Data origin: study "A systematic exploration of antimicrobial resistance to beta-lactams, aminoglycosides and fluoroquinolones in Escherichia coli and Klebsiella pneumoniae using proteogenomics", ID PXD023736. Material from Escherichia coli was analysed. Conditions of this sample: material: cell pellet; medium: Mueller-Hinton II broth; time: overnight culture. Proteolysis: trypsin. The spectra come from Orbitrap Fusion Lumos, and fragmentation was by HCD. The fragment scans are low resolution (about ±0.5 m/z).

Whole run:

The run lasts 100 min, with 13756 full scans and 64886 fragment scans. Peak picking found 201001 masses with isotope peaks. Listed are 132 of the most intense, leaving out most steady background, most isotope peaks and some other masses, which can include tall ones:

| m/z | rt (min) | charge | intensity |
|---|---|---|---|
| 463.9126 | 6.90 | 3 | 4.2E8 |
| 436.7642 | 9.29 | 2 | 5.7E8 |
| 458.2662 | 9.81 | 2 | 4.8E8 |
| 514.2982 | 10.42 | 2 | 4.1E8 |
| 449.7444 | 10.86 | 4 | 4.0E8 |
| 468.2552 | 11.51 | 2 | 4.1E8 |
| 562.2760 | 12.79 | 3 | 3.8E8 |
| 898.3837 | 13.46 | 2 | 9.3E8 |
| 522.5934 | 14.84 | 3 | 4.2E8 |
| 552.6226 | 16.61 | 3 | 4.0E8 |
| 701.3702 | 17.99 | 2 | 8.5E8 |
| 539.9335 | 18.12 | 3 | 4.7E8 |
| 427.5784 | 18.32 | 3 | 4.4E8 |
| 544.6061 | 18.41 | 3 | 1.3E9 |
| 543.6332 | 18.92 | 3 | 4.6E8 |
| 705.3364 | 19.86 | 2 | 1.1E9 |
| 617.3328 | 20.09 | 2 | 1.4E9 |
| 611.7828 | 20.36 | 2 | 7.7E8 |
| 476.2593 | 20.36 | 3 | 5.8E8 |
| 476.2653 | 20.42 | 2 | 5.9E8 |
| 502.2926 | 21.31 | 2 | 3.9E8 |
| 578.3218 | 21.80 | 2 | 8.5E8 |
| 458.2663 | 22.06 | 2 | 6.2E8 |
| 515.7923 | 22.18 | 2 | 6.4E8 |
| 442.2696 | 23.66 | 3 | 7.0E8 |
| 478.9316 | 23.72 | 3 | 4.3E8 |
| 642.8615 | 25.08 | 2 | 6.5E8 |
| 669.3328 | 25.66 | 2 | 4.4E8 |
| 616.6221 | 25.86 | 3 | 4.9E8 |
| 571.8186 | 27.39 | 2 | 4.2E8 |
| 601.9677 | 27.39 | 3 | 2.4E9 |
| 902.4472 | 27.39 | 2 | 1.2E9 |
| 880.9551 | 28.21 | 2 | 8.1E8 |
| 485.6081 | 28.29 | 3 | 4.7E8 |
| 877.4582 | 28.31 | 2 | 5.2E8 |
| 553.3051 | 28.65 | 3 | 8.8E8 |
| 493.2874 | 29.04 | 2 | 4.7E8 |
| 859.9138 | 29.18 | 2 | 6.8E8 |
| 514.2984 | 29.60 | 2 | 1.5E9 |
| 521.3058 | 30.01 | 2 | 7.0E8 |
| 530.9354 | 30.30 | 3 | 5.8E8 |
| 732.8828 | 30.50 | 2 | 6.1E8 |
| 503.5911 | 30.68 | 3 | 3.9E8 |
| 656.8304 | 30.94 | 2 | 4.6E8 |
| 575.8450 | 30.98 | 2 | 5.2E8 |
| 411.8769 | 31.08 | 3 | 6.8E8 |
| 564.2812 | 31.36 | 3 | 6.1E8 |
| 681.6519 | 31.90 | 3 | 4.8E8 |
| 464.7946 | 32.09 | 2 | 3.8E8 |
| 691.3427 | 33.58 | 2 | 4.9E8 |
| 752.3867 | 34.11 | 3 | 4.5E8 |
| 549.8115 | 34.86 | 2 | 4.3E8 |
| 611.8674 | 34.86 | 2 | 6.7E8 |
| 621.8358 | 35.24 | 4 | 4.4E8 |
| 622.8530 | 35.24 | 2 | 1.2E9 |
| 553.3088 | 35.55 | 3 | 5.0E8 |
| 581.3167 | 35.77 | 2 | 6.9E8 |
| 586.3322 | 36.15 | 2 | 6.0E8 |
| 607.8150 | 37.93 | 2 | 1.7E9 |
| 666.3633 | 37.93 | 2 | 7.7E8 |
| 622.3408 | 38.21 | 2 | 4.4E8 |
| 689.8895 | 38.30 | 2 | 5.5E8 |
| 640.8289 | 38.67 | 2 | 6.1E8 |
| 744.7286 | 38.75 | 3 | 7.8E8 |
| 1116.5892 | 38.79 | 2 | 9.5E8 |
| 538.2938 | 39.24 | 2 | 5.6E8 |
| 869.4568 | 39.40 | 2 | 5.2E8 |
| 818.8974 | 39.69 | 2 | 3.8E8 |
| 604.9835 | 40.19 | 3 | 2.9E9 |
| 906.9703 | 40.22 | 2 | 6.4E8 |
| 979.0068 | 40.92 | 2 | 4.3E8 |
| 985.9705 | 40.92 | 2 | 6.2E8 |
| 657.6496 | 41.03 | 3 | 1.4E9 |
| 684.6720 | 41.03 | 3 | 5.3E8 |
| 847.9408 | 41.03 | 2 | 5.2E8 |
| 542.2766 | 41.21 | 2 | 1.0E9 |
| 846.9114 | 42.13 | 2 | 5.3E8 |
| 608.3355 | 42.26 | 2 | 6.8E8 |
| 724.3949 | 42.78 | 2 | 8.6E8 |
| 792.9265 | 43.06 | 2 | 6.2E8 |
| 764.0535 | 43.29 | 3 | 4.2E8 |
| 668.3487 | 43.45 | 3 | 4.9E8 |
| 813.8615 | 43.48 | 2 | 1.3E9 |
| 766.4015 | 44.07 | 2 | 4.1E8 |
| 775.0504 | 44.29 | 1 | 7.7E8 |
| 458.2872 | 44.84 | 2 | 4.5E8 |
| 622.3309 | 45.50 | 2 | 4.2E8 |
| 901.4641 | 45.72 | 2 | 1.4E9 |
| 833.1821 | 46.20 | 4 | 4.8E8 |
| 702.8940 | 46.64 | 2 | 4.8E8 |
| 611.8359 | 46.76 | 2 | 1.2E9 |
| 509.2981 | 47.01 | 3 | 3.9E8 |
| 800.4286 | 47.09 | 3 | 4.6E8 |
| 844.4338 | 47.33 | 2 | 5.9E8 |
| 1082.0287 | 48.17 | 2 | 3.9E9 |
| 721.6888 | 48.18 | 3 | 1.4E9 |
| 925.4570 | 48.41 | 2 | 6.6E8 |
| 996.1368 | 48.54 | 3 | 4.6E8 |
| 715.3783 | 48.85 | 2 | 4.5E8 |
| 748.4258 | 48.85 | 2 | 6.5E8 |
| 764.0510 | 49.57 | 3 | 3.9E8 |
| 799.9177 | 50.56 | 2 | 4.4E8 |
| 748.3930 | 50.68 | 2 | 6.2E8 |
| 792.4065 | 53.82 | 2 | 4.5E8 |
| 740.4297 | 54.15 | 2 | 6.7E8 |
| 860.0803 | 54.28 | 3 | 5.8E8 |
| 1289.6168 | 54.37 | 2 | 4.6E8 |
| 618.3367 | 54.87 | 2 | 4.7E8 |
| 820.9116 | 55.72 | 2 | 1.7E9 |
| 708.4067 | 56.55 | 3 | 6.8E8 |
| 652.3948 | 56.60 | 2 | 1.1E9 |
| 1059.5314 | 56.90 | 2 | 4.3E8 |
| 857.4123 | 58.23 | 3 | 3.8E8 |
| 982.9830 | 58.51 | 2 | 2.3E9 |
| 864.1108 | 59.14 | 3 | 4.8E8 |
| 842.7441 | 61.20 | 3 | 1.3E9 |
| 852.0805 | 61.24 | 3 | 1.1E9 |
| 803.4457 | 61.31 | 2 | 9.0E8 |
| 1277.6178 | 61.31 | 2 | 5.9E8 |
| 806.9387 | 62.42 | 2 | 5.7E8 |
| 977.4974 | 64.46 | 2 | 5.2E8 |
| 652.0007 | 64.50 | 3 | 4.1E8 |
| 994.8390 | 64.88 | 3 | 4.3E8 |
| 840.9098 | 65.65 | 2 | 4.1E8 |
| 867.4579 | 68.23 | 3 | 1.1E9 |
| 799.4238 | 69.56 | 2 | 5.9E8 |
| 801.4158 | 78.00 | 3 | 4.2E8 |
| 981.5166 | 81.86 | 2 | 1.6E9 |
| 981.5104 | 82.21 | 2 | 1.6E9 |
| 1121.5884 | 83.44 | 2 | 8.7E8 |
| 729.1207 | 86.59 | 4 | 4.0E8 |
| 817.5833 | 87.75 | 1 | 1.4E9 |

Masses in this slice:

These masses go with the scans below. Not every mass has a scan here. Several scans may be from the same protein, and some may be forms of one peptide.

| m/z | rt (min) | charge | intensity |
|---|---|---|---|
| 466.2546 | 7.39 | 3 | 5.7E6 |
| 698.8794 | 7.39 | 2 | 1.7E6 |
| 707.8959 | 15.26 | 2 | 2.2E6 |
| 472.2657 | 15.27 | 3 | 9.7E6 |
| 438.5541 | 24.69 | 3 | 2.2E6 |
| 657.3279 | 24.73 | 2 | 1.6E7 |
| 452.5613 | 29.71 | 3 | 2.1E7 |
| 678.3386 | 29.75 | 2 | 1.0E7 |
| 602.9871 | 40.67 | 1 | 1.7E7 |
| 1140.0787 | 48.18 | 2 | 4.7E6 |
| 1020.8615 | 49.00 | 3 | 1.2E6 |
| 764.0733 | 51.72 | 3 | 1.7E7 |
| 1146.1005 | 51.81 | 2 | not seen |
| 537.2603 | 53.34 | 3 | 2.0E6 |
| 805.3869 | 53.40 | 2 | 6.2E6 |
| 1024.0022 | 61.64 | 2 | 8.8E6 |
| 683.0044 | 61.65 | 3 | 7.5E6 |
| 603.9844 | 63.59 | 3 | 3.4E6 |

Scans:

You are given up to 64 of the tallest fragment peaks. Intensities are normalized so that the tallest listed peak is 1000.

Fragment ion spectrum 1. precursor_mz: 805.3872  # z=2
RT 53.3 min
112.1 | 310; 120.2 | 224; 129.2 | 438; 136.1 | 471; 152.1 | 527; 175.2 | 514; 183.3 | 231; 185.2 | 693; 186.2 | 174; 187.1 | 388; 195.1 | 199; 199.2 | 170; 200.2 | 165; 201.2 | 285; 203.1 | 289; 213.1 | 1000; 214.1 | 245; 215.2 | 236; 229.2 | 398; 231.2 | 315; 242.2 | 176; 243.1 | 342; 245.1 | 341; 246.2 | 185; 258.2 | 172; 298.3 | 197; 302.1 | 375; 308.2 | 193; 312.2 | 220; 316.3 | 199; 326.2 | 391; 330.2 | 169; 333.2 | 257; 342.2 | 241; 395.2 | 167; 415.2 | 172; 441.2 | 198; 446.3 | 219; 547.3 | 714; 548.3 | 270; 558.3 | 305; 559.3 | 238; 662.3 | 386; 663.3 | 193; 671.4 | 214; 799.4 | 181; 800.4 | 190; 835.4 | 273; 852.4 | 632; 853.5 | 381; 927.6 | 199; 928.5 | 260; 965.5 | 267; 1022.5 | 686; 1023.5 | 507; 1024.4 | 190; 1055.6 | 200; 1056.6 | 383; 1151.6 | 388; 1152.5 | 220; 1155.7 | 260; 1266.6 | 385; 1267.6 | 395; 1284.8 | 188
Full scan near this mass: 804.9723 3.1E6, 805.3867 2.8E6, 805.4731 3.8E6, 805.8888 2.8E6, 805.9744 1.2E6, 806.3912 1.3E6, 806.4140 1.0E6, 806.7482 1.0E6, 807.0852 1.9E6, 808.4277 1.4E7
What each peak is: y1 +R 175.2, y2 +A 246.2, y3 +S 333.2, y4 +L 446.3, y5 +T 547.3, y6 +D 662.3, y7 +W[Trp->Kynurenin] 852.4, y8 +L 965.5, y9 +G 1022.5, y10 +E 1151.6, y11 +D 1266.6, b2 +ET 231.2, y7-NH3 835.4, b2-H2O 213.1, b3-H2O 326.2, b4-H2O 441.2, a2 203.1, a3 or y3-NH3 316.3, y5+i 548.3, y6+i 663.3, y7+i 853.5, y9+i 1023.5, y10+i 1152.5
Peptide candidates:
* ETIDEGLW[Trp->Kynurenin]DTLSAR, probability 90%
From: Glucose-6-phosphate 1-dehydrogenase (zwf, P0AC53)

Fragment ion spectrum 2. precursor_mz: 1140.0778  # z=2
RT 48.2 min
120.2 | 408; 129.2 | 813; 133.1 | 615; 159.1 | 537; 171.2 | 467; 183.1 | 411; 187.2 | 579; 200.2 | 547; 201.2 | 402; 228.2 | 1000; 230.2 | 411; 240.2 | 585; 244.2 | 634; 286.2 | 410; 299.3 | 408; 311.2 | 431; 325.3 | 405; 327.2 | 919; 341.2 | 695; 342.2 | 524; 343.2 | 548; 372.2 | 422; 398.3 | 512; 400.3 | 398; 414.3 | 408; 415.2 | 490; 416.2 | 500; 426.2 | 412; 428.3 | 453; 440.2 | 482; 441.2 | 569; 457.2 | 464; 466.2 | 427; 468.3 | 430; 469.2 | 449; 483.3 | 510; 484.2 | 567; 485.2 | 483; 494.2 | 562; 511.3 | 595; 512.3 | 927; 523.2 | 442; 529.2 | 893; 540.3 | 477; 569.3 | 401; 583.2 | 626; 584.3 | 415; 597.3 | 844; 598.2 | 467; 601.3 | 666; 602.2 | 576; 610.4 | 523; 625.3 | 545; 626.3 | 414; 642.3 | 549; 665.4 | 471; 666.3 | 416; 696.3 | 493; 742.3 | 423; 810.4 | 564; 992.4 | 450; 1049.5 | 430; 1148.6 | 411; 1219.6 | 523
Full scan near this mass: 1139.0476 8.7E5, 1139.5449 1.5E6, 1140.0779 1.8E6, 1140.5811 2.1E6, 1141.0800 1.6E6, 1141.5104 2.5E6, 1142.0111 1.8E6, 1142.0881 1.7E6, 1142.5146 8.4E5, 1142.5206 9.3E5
What each peak is: y1 +N 133.1, b2 +KV 228.2, b4 +SI 428.3, b10 992.4, b11 +G 1049.5, b12 +V 1148.6, b13 +A 1219.6, a2 200.2
Peptide candidates:
* KVSISTTM[Oxidation]GAGVAVDQAGLSASVN, probability 90%
From: Large ribosomal subunit protein uL1 (rplA, P0A7L2)

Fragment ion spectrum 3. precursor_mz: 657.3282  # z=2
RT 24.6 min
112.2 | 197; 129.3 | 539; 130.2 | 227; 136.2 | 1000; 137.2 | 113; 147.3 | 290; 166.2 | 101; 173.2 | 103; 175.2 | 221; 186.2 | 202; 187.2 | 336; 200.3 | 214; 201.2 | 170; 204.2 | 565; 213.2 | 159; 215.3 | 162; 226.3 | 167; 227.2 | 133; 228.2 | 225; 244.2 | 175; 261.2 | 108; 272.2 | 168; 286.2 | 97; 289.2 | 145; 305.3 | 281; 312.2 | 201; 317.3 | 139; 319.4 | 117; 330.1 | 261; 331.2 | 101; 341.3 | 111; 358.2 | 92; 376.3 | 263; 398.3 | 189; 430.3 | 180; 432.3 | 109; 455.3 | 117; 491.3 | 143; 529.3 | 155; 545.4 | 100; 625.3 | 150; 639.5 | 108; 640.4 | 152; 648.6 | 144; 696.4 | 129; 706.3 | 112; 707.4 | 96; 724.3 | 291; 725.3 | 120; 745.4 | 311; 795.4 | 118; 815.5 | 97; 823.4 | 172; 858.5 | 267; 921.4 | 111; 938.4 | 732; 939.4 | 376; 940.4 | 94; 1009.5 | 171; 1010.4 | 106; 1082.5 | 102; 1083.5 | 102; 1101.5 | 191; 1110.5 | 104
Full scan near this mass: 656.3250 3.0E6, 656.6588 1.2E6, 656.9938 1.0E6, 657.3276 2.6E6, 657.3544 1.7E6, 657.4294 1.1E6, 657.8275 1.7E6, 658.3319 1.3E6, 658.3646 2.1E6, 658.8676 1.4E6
What each peak is: y1 +K 147.3, y2 +G 204.2, y3 +T 305.3, y4 +A 376.3, y5 +D 491.3, b2 +RD 272.2, b4 +W[Trp->Kynurenin]Y 625.3, b5 +V 724.3, b6 +V 823.4, b7 +D 938.4, b8 +A 1009.5, b9 +T 1110.5, y2-H2O 186.2, y2-NH3 187.2, y4-H2O 358.2, b5-H2O 706.3, b7-NH3 921.4, a1 129.3, a2 244.2, p-H2O^2 648.6, immonium Y 136.2, b5+i 725.3, b7+i 939.4, b8+i 1010.4
Peptide candidates:
* RDW[Trp->Kynurenin]YVVDATGK, probability 85%
From: Large ribosomal subunit protein uL13 (rplM, P0AA12)

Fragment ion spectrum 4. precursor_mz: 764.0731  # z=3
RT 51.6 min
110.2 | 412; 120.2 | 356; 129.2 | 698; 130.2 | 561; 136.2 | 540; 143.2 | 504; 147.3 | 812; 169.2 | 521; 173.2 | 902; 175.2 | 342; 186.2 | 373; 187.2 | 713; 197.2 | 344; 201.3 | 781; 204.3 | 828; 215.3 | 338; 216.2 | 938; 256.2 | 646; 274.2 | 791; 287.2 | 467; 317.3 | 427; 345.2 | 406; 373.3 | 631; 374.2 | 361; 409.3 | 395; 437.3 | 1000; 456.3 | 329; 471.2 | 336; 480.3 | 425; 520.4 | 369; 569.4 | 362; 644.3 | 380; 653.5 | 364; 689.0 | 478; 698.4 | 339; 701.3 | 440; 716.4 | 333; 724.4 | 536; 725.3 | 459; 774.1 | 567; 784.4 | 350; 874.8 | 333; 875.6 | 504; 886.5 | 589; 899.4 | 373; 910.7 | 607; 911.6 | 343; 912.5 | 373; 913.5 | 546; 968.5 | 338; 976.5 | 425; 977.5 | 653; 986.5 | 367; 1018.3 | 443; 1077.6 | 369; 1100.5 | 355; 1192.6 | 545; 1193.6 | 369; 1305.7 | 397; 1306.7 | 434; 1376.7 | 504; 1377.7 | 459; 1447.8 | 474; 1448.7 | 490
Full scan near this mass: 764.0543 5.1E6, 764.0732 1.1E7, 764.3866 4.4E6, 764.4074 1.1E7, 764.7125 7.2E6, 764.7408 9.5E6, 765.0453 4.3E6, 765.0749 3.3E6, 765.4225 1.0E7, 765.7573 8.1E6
What each peak is: y1 +K 147.3, y2 +G 204.3, y3 +L 317.3, y4 +Y 480.3, y9 1077.6, y10 +D 1192.6, y11 +L 1305.7, y11^2 653.5, y12 +A 1376.7, y12^2 689.0, y13 +A 1447.8, y13^2 724.4, y14^2 +V 774.1, y17^2 +ASD 910.7, y19^2 +SQ 1018.3, b2 +AA 143.2, b3 +I 256.2, b5 +SQ 471.2, y2-H2O 186.2, immonium Y 136.2, y10+i 1193.6, y12+i 1377.7, y13+i 1448.7
Peptide candidates:
* AAISQASDVAALDNVRVEYLGK, probability 99%
From: Phenylalanine--tRNA ligase alpha subunit (pheS, P67037)

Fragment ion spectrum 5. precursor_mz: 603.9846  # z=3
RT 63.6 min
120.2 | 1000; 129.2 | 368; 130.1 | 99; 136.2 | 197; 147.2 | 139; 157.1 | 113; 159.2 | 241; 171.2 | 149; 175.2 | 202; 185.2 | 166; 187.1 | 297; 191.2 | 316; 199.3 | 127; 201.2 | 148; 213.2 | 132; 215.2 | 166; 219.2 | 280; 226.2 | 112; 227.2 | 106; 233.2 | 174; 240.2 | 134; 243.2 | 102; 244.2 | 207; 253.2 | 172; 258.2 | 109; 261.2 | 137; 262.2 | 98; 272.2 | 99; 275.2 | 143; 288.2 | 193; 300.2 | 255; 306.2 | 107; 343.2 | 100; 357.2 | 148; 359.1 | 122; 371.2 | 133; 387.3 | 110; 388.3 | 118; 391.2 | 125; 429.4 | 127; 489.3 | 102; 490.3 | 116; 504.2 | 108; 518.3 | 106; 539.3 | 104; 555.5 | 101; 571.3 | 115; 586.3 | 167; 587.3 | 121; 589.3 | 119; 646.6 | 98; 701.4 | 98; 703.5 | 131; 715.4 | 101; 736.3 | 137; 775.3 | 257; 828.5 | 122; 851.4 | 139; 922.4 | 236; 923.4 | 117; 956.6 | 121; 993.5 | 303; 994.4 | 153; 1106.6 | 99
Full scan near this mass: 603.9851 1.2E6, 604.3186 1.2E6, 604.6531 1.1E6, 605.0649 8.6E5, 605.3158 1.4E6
What each peak is: y1 +K 147.2, y2 +K 275.2, y5 +AQD 589.3, y6 +F 736.3, y7 +D 851.4, y8 +A 922.4, y9 +A 993.5, y10 +I 1106.6, y13^2 +LGE 703.5, b2 +FA 219.2, b3 +S 306.2, y1-H2O 129.2, y2-NH3 258.2, y5-H2O 571.3, b4-H2O 387.3, a2 191.2, a5 490.3, b3-H2O or b6^2 288.2, y4 or b5 518.3, immonium F 120.2, y8+i 923.4, y9+i 994.4
Peptide candidates:
* FASVLGEIAADFAQDKK, probability 99%
From: N-methyl-L-tryptophan oxidase (solA, P58523)

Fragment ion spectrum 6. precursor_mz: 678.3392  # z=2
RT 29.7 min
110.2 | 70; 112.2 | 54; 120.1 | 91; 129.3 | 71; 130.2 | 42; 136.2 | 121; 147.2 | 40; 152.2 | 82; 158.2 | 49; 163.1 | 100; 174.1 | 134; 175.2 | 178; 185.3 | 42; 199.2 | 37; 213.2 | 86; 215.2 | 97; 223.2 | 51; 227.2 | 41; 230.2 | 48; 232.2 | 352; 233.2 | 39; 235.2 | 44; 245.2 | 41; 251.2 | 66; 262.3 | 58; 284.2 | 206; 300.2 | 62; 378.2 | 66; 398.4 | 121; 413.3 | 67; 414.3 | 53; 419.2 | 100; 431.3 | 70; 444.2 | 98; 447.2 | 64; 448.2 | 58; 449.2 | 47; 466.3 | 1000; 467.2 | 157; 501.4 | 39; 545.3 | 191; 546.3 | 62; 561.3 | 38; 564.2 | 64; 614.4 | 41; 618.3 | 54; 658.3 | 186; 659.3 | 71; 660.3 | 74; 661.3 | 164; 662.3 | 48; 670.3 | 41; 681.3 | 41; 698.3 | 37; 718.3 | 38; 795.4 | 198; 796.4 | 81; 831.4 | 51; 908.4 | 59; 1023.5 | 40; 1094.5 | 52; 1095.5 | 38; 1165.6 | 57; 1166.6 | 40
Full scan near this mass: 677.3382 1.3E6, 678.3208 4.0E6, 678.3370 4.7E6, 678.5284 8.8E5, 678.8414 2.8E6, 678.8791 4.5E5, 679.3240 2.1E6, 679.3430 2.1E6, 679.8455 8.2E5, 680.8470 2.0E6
What each peak is: y1 +R 175.2, y2 +G 232.2, y4 +PD 444.2, y5 +T 545.3, y6 +I 658.3, y7 +H 795.4, y7^2 398.4, y9 +DI 1023.5, y10 +A 1094.5, y11 +A 1165.6, b2 +W[Trp->Kynurenin]A 262.3, b4 +AD 448.2, b5 +I 561.3, b6 +H 698.3, y1-NH3 158.2, y2-NH3 215.2, a1 163.1, immonium H 110.2, y5+i 546.3, y6+i 659.3, y7+i 796.4, y10+i 1095.5, y11+i 1166.6
Peptide candidates:
* W[Trp->Kynurenin]AADIHITPDGR, probability 90%
From: 6-phosphogluconolactonase (pgl, P52697)

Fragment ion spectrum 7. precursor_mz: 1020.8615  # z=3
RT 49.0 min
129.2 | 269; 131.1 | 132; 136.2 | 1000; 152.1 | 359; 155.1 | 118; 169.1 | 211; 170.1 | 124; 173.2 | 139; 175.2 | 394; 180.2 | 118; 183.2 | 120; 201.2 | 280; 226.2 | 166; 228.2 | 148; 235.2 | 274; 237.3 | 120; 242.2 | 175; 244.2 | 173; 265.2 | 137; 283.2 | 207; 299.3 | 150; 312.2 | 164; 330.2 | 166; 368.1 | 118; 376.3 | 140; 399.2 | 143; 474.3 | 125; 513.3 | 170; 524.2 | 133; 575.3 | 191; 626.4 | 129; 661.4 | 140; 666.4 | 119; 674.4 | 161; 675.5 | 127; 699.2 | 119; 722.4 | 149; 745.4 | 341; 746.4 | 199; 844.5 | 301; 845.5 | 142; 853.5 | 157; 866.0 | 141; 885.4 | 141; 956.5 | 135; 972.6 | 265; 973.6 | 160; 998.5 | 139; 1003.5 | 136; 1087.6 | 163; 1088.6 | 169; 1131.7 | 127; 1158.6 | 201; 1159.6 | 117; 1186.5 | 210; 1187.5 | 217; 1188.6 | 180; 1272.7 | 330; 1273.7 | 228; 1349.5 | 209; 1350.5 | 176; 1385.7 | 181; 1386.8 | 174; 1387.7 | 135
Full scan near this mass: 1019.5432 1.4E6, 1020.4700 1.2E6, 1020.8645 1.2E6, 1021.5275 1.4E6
What each peak is: y1 +R 175.2, y2^2 +K 152.1, y4 +GN 474.3, y5 +T 575.3, y6 +V 674.4, y7 +A 745.4, y8 +V 844.5, y9 +K 972.6, y10 +D 1087.6, y12 +NA 1272.7, y13 +L 1385.7, y21^2 1131.7, y24^3 +PHV 866.0, b2 +AE 201.2, b6 699.2, b11 1186.5, b12 +Y 1349.5, a2 173.2, a8 or b16-H2O^2 885.4, y11 or b21^2 1158.6, immonium Y 136.2, y7+i 746.4, y8+i 845.5, y9+i 973.6, y12+i 1273.7, b12+i 1350.5, y13+i 1386.8
Peptide candidates:
* AEYTPHVDTGDYIIVLNADKVAVTGNKR via the M+1 peak, probability 50%
* AEYTPHVDTGDYIIVLN[Deamidated]ADKVAVTGNKR, probability 15%
A deamidated peptide is hard to tell from a heavier isotope of the unmodified one.
From: Large ribosomal subunit protein uL13 (rplM, P0AA12), if the peptide is right

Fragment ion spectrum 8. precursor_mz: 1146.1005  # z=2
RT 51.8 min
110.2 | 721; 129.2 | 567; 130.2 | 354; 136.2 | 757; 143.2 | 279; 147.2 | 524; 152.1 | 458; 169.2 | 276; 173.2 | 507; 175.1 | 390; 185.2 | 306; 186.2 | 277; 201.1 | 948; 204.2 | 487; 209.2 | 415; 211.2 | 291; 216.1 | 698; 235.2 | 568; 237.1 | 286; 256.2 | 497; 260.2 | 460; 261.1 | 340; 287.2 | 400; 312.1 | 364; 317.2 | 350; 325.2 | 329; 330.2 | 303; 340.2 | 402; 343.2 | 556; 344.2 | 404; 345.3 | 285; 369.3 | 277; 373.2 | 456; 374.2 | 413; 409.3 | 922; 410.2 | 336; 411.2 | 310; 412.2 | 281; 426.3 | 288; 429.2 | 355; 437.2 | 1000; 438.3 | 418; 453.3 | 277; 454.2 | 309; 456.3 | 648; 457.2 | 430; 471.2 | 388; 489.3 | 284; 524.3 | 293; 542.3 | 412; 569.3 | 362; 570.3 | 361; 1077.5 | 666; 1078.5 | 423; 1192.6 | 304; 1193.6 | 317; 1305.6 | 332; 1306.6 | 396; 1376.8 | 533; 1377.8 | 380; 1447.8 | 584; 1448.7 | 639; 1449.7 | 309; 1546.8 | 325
What each peak is: y1 +K 147.2, y2 +G 204.2, y3 +L 317.2, y9 1077.5, y10 +D 1192.6, y11 +L 1305.6, y12 +A 1376.8, y13 +A 1447.8, y14 +V 1546.8, b2 +AA 143.2, b3 +I 256.2, b4 +S 343.2, b5 +Q 471.2, b6 +A 542.3, y1-H2O 129.2, b4-H2O 325.2, b5-H2O 453.3, b6-H2O 524.3, immonium Y 136.2, y9+i 1078.5, y12+i 1377.8, y13+i 1448.7
Peptide candidates:
* AAISQASDVAALDNVRVEYLGK via the M+1 peak, probability 85%
From: Phenylalanine--tRNA ligase alpha subunit (pheS, P67037)

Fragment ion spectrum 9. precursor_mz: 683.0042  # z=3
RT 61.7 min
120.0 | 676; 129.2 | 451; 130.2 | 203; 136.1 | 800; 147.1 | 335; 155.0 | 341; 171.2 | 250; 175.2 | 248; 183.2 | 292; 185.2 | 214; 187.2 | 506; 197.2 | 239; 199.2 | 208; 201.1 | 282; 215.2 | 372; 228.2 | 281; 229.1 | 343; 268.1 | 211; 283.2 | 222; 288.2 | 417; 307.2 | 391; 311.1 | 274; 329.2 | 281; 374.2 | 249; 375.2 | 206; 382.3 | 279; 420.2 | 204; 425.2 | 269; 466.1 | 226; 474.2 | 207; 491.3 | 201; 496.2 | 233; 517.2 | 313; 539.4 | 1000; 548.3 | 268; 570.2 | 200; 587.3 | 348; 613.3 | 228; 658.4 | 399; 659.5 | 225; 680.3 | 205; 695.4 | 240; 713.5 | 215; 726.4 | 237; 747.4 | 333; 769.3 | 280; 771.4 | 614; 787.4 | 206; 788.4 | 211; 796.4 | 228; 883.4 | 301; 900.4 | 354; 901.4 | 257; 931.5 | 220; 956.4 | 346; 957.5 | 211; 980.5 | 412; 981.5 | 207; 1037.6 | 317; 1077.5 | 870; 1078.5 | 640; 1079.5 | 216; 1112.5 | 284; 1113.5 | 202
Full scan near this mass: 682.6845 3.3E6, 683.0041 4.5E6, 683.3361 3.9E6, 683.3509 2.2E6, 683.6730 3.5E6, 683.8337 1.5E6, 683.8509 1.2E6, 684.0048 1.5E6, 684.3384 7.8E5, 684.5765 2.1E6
What each peak is: y1 +K 147.1, y2 +C[Carbamidomethyl] 307.2, y3 +I 420.2, y4 +A 491.3, y5 +G 548.3, y6 +F 695.4, y7 +T 796.4, y8 +S 883.4, y9 +P 980.5, y10 +P 1077.5, y10^2 539.4, y11^2 +M[Oxidation] 613.3, b2 +IT 215.2, y1-H2O 129.2, y4-NH3 474.2, b2-H2O 197.2, b4-NH3 425.2, a2 187.2, immonium F 120.0, immonium Y 136.1, y9+i 981.5, y10+i 1078.5
Peptide candidates:
* ITINYFAM[Oxidation]PPSTFGAIC[Carbamidomethyl]K, probability 99%
From: Glucose-6-phosphate 1-dehydrogenase (zwf, P0AC53)

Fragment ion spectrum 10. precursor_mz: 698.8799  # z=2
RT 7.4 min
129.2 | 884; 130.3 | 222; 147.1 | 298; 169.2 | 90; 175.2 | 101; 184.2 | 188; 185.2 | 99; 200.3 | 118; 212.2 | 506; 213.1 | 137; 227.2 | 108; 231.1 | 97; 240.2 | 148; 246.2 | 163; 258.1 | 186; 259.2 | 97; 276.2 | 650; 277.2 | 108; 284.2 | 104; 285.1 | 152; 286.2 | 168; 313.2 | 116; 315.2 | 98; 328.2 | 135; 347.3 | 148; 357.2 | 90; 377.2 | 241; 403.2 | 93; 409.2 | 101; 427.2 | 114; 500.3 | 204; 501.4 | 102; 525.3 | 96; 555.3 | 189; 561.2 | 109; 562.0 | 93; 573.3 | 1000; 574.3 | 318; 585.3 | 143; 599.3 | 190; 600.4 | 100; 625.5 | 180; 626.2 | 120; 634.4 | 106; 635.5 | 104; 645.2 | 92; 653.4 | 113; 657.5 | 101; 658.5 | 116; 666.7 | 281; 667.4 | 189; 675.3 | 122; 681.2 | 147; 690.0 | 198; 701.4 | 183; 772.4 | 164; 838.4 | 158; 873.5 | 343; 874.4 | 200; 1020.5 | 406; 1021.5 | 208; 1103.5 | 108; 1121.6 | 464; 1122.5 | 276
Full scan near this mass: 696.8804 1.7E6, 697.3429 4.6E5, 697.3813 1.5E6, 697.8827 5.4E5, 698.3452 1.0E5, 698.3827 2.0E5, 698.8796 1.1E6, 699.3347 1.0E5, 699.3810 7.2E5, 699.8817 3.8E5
What each peak is: y1 +K 147.1, y2 +V 246.2, y3 +T 347.3, y5 +PE 573.3, y6 +K 701.4, y7 +A 772.4, y8 +T 873.5, y9 +F 1020.5, y10 +T 1121.6, b2 +M[Oxidation]K 276.2, b3 +T 377.2, y1-H2O 129.2, y5-H2O 555.3, b2-H2O 258.1, y11^2 or b5 625.5, p-H2O^2 690.0, y5+i 574.3, y8+i 874.4, y9+i 1021.5, y10+i 1122.5
Peptide candidates:
* M[Oxidation]KTFTAKPETVK, probability 99%
From: Large ribosomal subunit protein uL13 (rplM, P0AA12)

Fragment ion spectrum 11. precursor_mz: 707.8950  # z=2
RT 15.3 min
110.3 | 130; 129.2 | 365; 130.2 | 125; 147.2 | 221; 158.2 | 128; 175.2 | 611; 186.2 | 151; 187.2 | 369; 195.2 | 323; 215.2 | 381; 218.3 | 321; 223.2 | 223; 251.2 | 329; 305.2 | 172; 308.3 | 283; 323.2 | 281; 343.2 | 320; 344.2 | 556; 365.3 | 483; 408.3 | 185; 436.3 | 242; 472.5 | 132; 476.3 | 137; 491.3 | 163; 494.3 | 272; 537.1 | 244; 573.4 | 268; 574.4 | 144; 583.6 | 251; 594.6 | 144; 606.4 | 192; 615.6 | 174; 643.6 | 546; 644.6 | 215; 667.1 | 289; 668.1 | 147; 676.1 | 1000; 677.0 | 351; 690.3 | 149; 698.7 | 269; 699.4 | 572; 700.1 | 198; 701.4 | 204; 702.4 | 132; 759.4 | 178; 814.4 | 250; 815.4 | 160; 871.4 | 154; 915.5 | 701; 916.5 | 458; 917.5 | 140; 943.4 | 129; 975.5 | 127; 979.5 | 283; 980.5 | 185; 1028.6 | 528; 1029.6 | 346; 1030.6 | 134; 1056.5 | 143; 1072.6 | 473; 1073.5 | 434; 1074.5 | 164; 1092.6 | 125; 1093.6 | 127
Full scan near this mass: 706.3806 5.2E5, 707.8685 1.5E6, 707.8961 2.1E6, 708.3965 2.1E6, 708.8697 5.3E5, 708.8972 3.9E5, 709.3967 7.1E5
What each peak is: y1 +R 175.2, y8 979.5, y9 +L 1092.6, y10^2 +H 615.6, b2 +KG 186.2, b3 +H 323.2, b4 +L 436.3, b3-H2O 305.2, a4 408.3, a2 or y1-NH3 158.2, p-H2O^2 698.7, immonium H 110.3, y8+i 980.5
Peptide candidates:
* KGHLTLQM[Oxidation]TTLR, probability 99%
From: Phenylalanine--tRNA ligase alpha subunit (pheS, P67037)

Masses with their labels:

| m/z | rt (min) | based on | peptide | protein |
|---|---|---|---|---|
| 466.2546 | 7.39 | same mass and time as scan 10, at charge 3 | M[Oxidation]KTFTAKPETVK | rplM |
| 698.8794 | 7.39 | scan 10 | M[Oxidation]KTFTAKPETVK | rplM |
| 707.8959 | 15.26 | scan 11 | KGHLTLQM[Oxidation]TTLR | pheS |
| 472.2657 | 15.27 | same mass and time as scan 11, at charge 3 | KGHLTLQM[Oxidation]TTLR | pheS |
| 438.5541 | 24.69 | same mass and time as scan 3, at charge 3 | RDW[Trp->Kynurenin]YVVDATGK | rplM |
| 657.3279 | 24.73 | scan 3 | RDW[Trp->Kynurenin]YVVDATGK | rplM |
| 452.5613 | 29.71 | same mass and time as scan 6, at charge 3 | W[Trp->Kynurenin]AADIHITPDGR | pgl |
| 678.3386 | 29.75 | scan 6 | W[Trp->Kynurenin]AADIHITPDGR | pgl |
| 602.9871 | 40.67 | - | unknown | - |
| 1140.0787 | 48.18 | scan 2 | KVSISTTM[Oxidation]GAGVAVDQAGLSASVN | rplA |
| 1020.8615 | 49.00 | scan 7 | AEYTPHVDTGDYIIVLNADKVAVTGNKR via the M+1 peak (only a guess) | rplM, if the peptide is right |
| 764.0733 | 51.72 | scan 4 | AAISQASDVAALDNVRVEYLGK | pheS |
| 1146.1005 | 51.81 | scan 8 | AAISQASDVAALDNVRVEYLGK via the M+1 peak | pheS |
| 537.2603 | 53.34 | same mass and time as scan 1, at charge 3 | ETIDEGLW[Trp->Kynurenin]DTLSAR | zwf |
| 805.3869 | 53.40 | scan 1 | ETIDEGLW[Trp->Kynurenin]DTLSAR | zwf |
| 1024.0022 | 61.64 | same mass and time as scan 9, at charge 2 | ITINYFAM[Oxidation]PPSTFGAIC[Carbamidomethyl]K | zwf |
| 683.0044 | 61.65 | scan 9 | ITINYFAM[Oxidation]PPSTFGAIC[Carbamidomethyl]K | zwf |
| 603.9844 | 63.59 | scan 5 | FASVLGEIAADFAQDKK | solA |

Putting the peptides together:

- Scans 1 and 9: 2 peptides of Glucose-6-phosphate 1-dehydrogenase (zwf, P0AC53). These scans cover residues 72-85 and 112-129 of its 491 residues.
- Scans 3 and 10: 2 peptides of Large ribosomal subunit protein uL13 (rplM, P0AA12). These scans cover residues 1-23 of its 142 residues. Scan 7 may belong here too.
- Scans 4, 8 and 11: 2 peptides of Phenylalanine--tRNA ligase alpha subunit (pheS, P67037). These scans cover residues 13-46 of its 327 residues.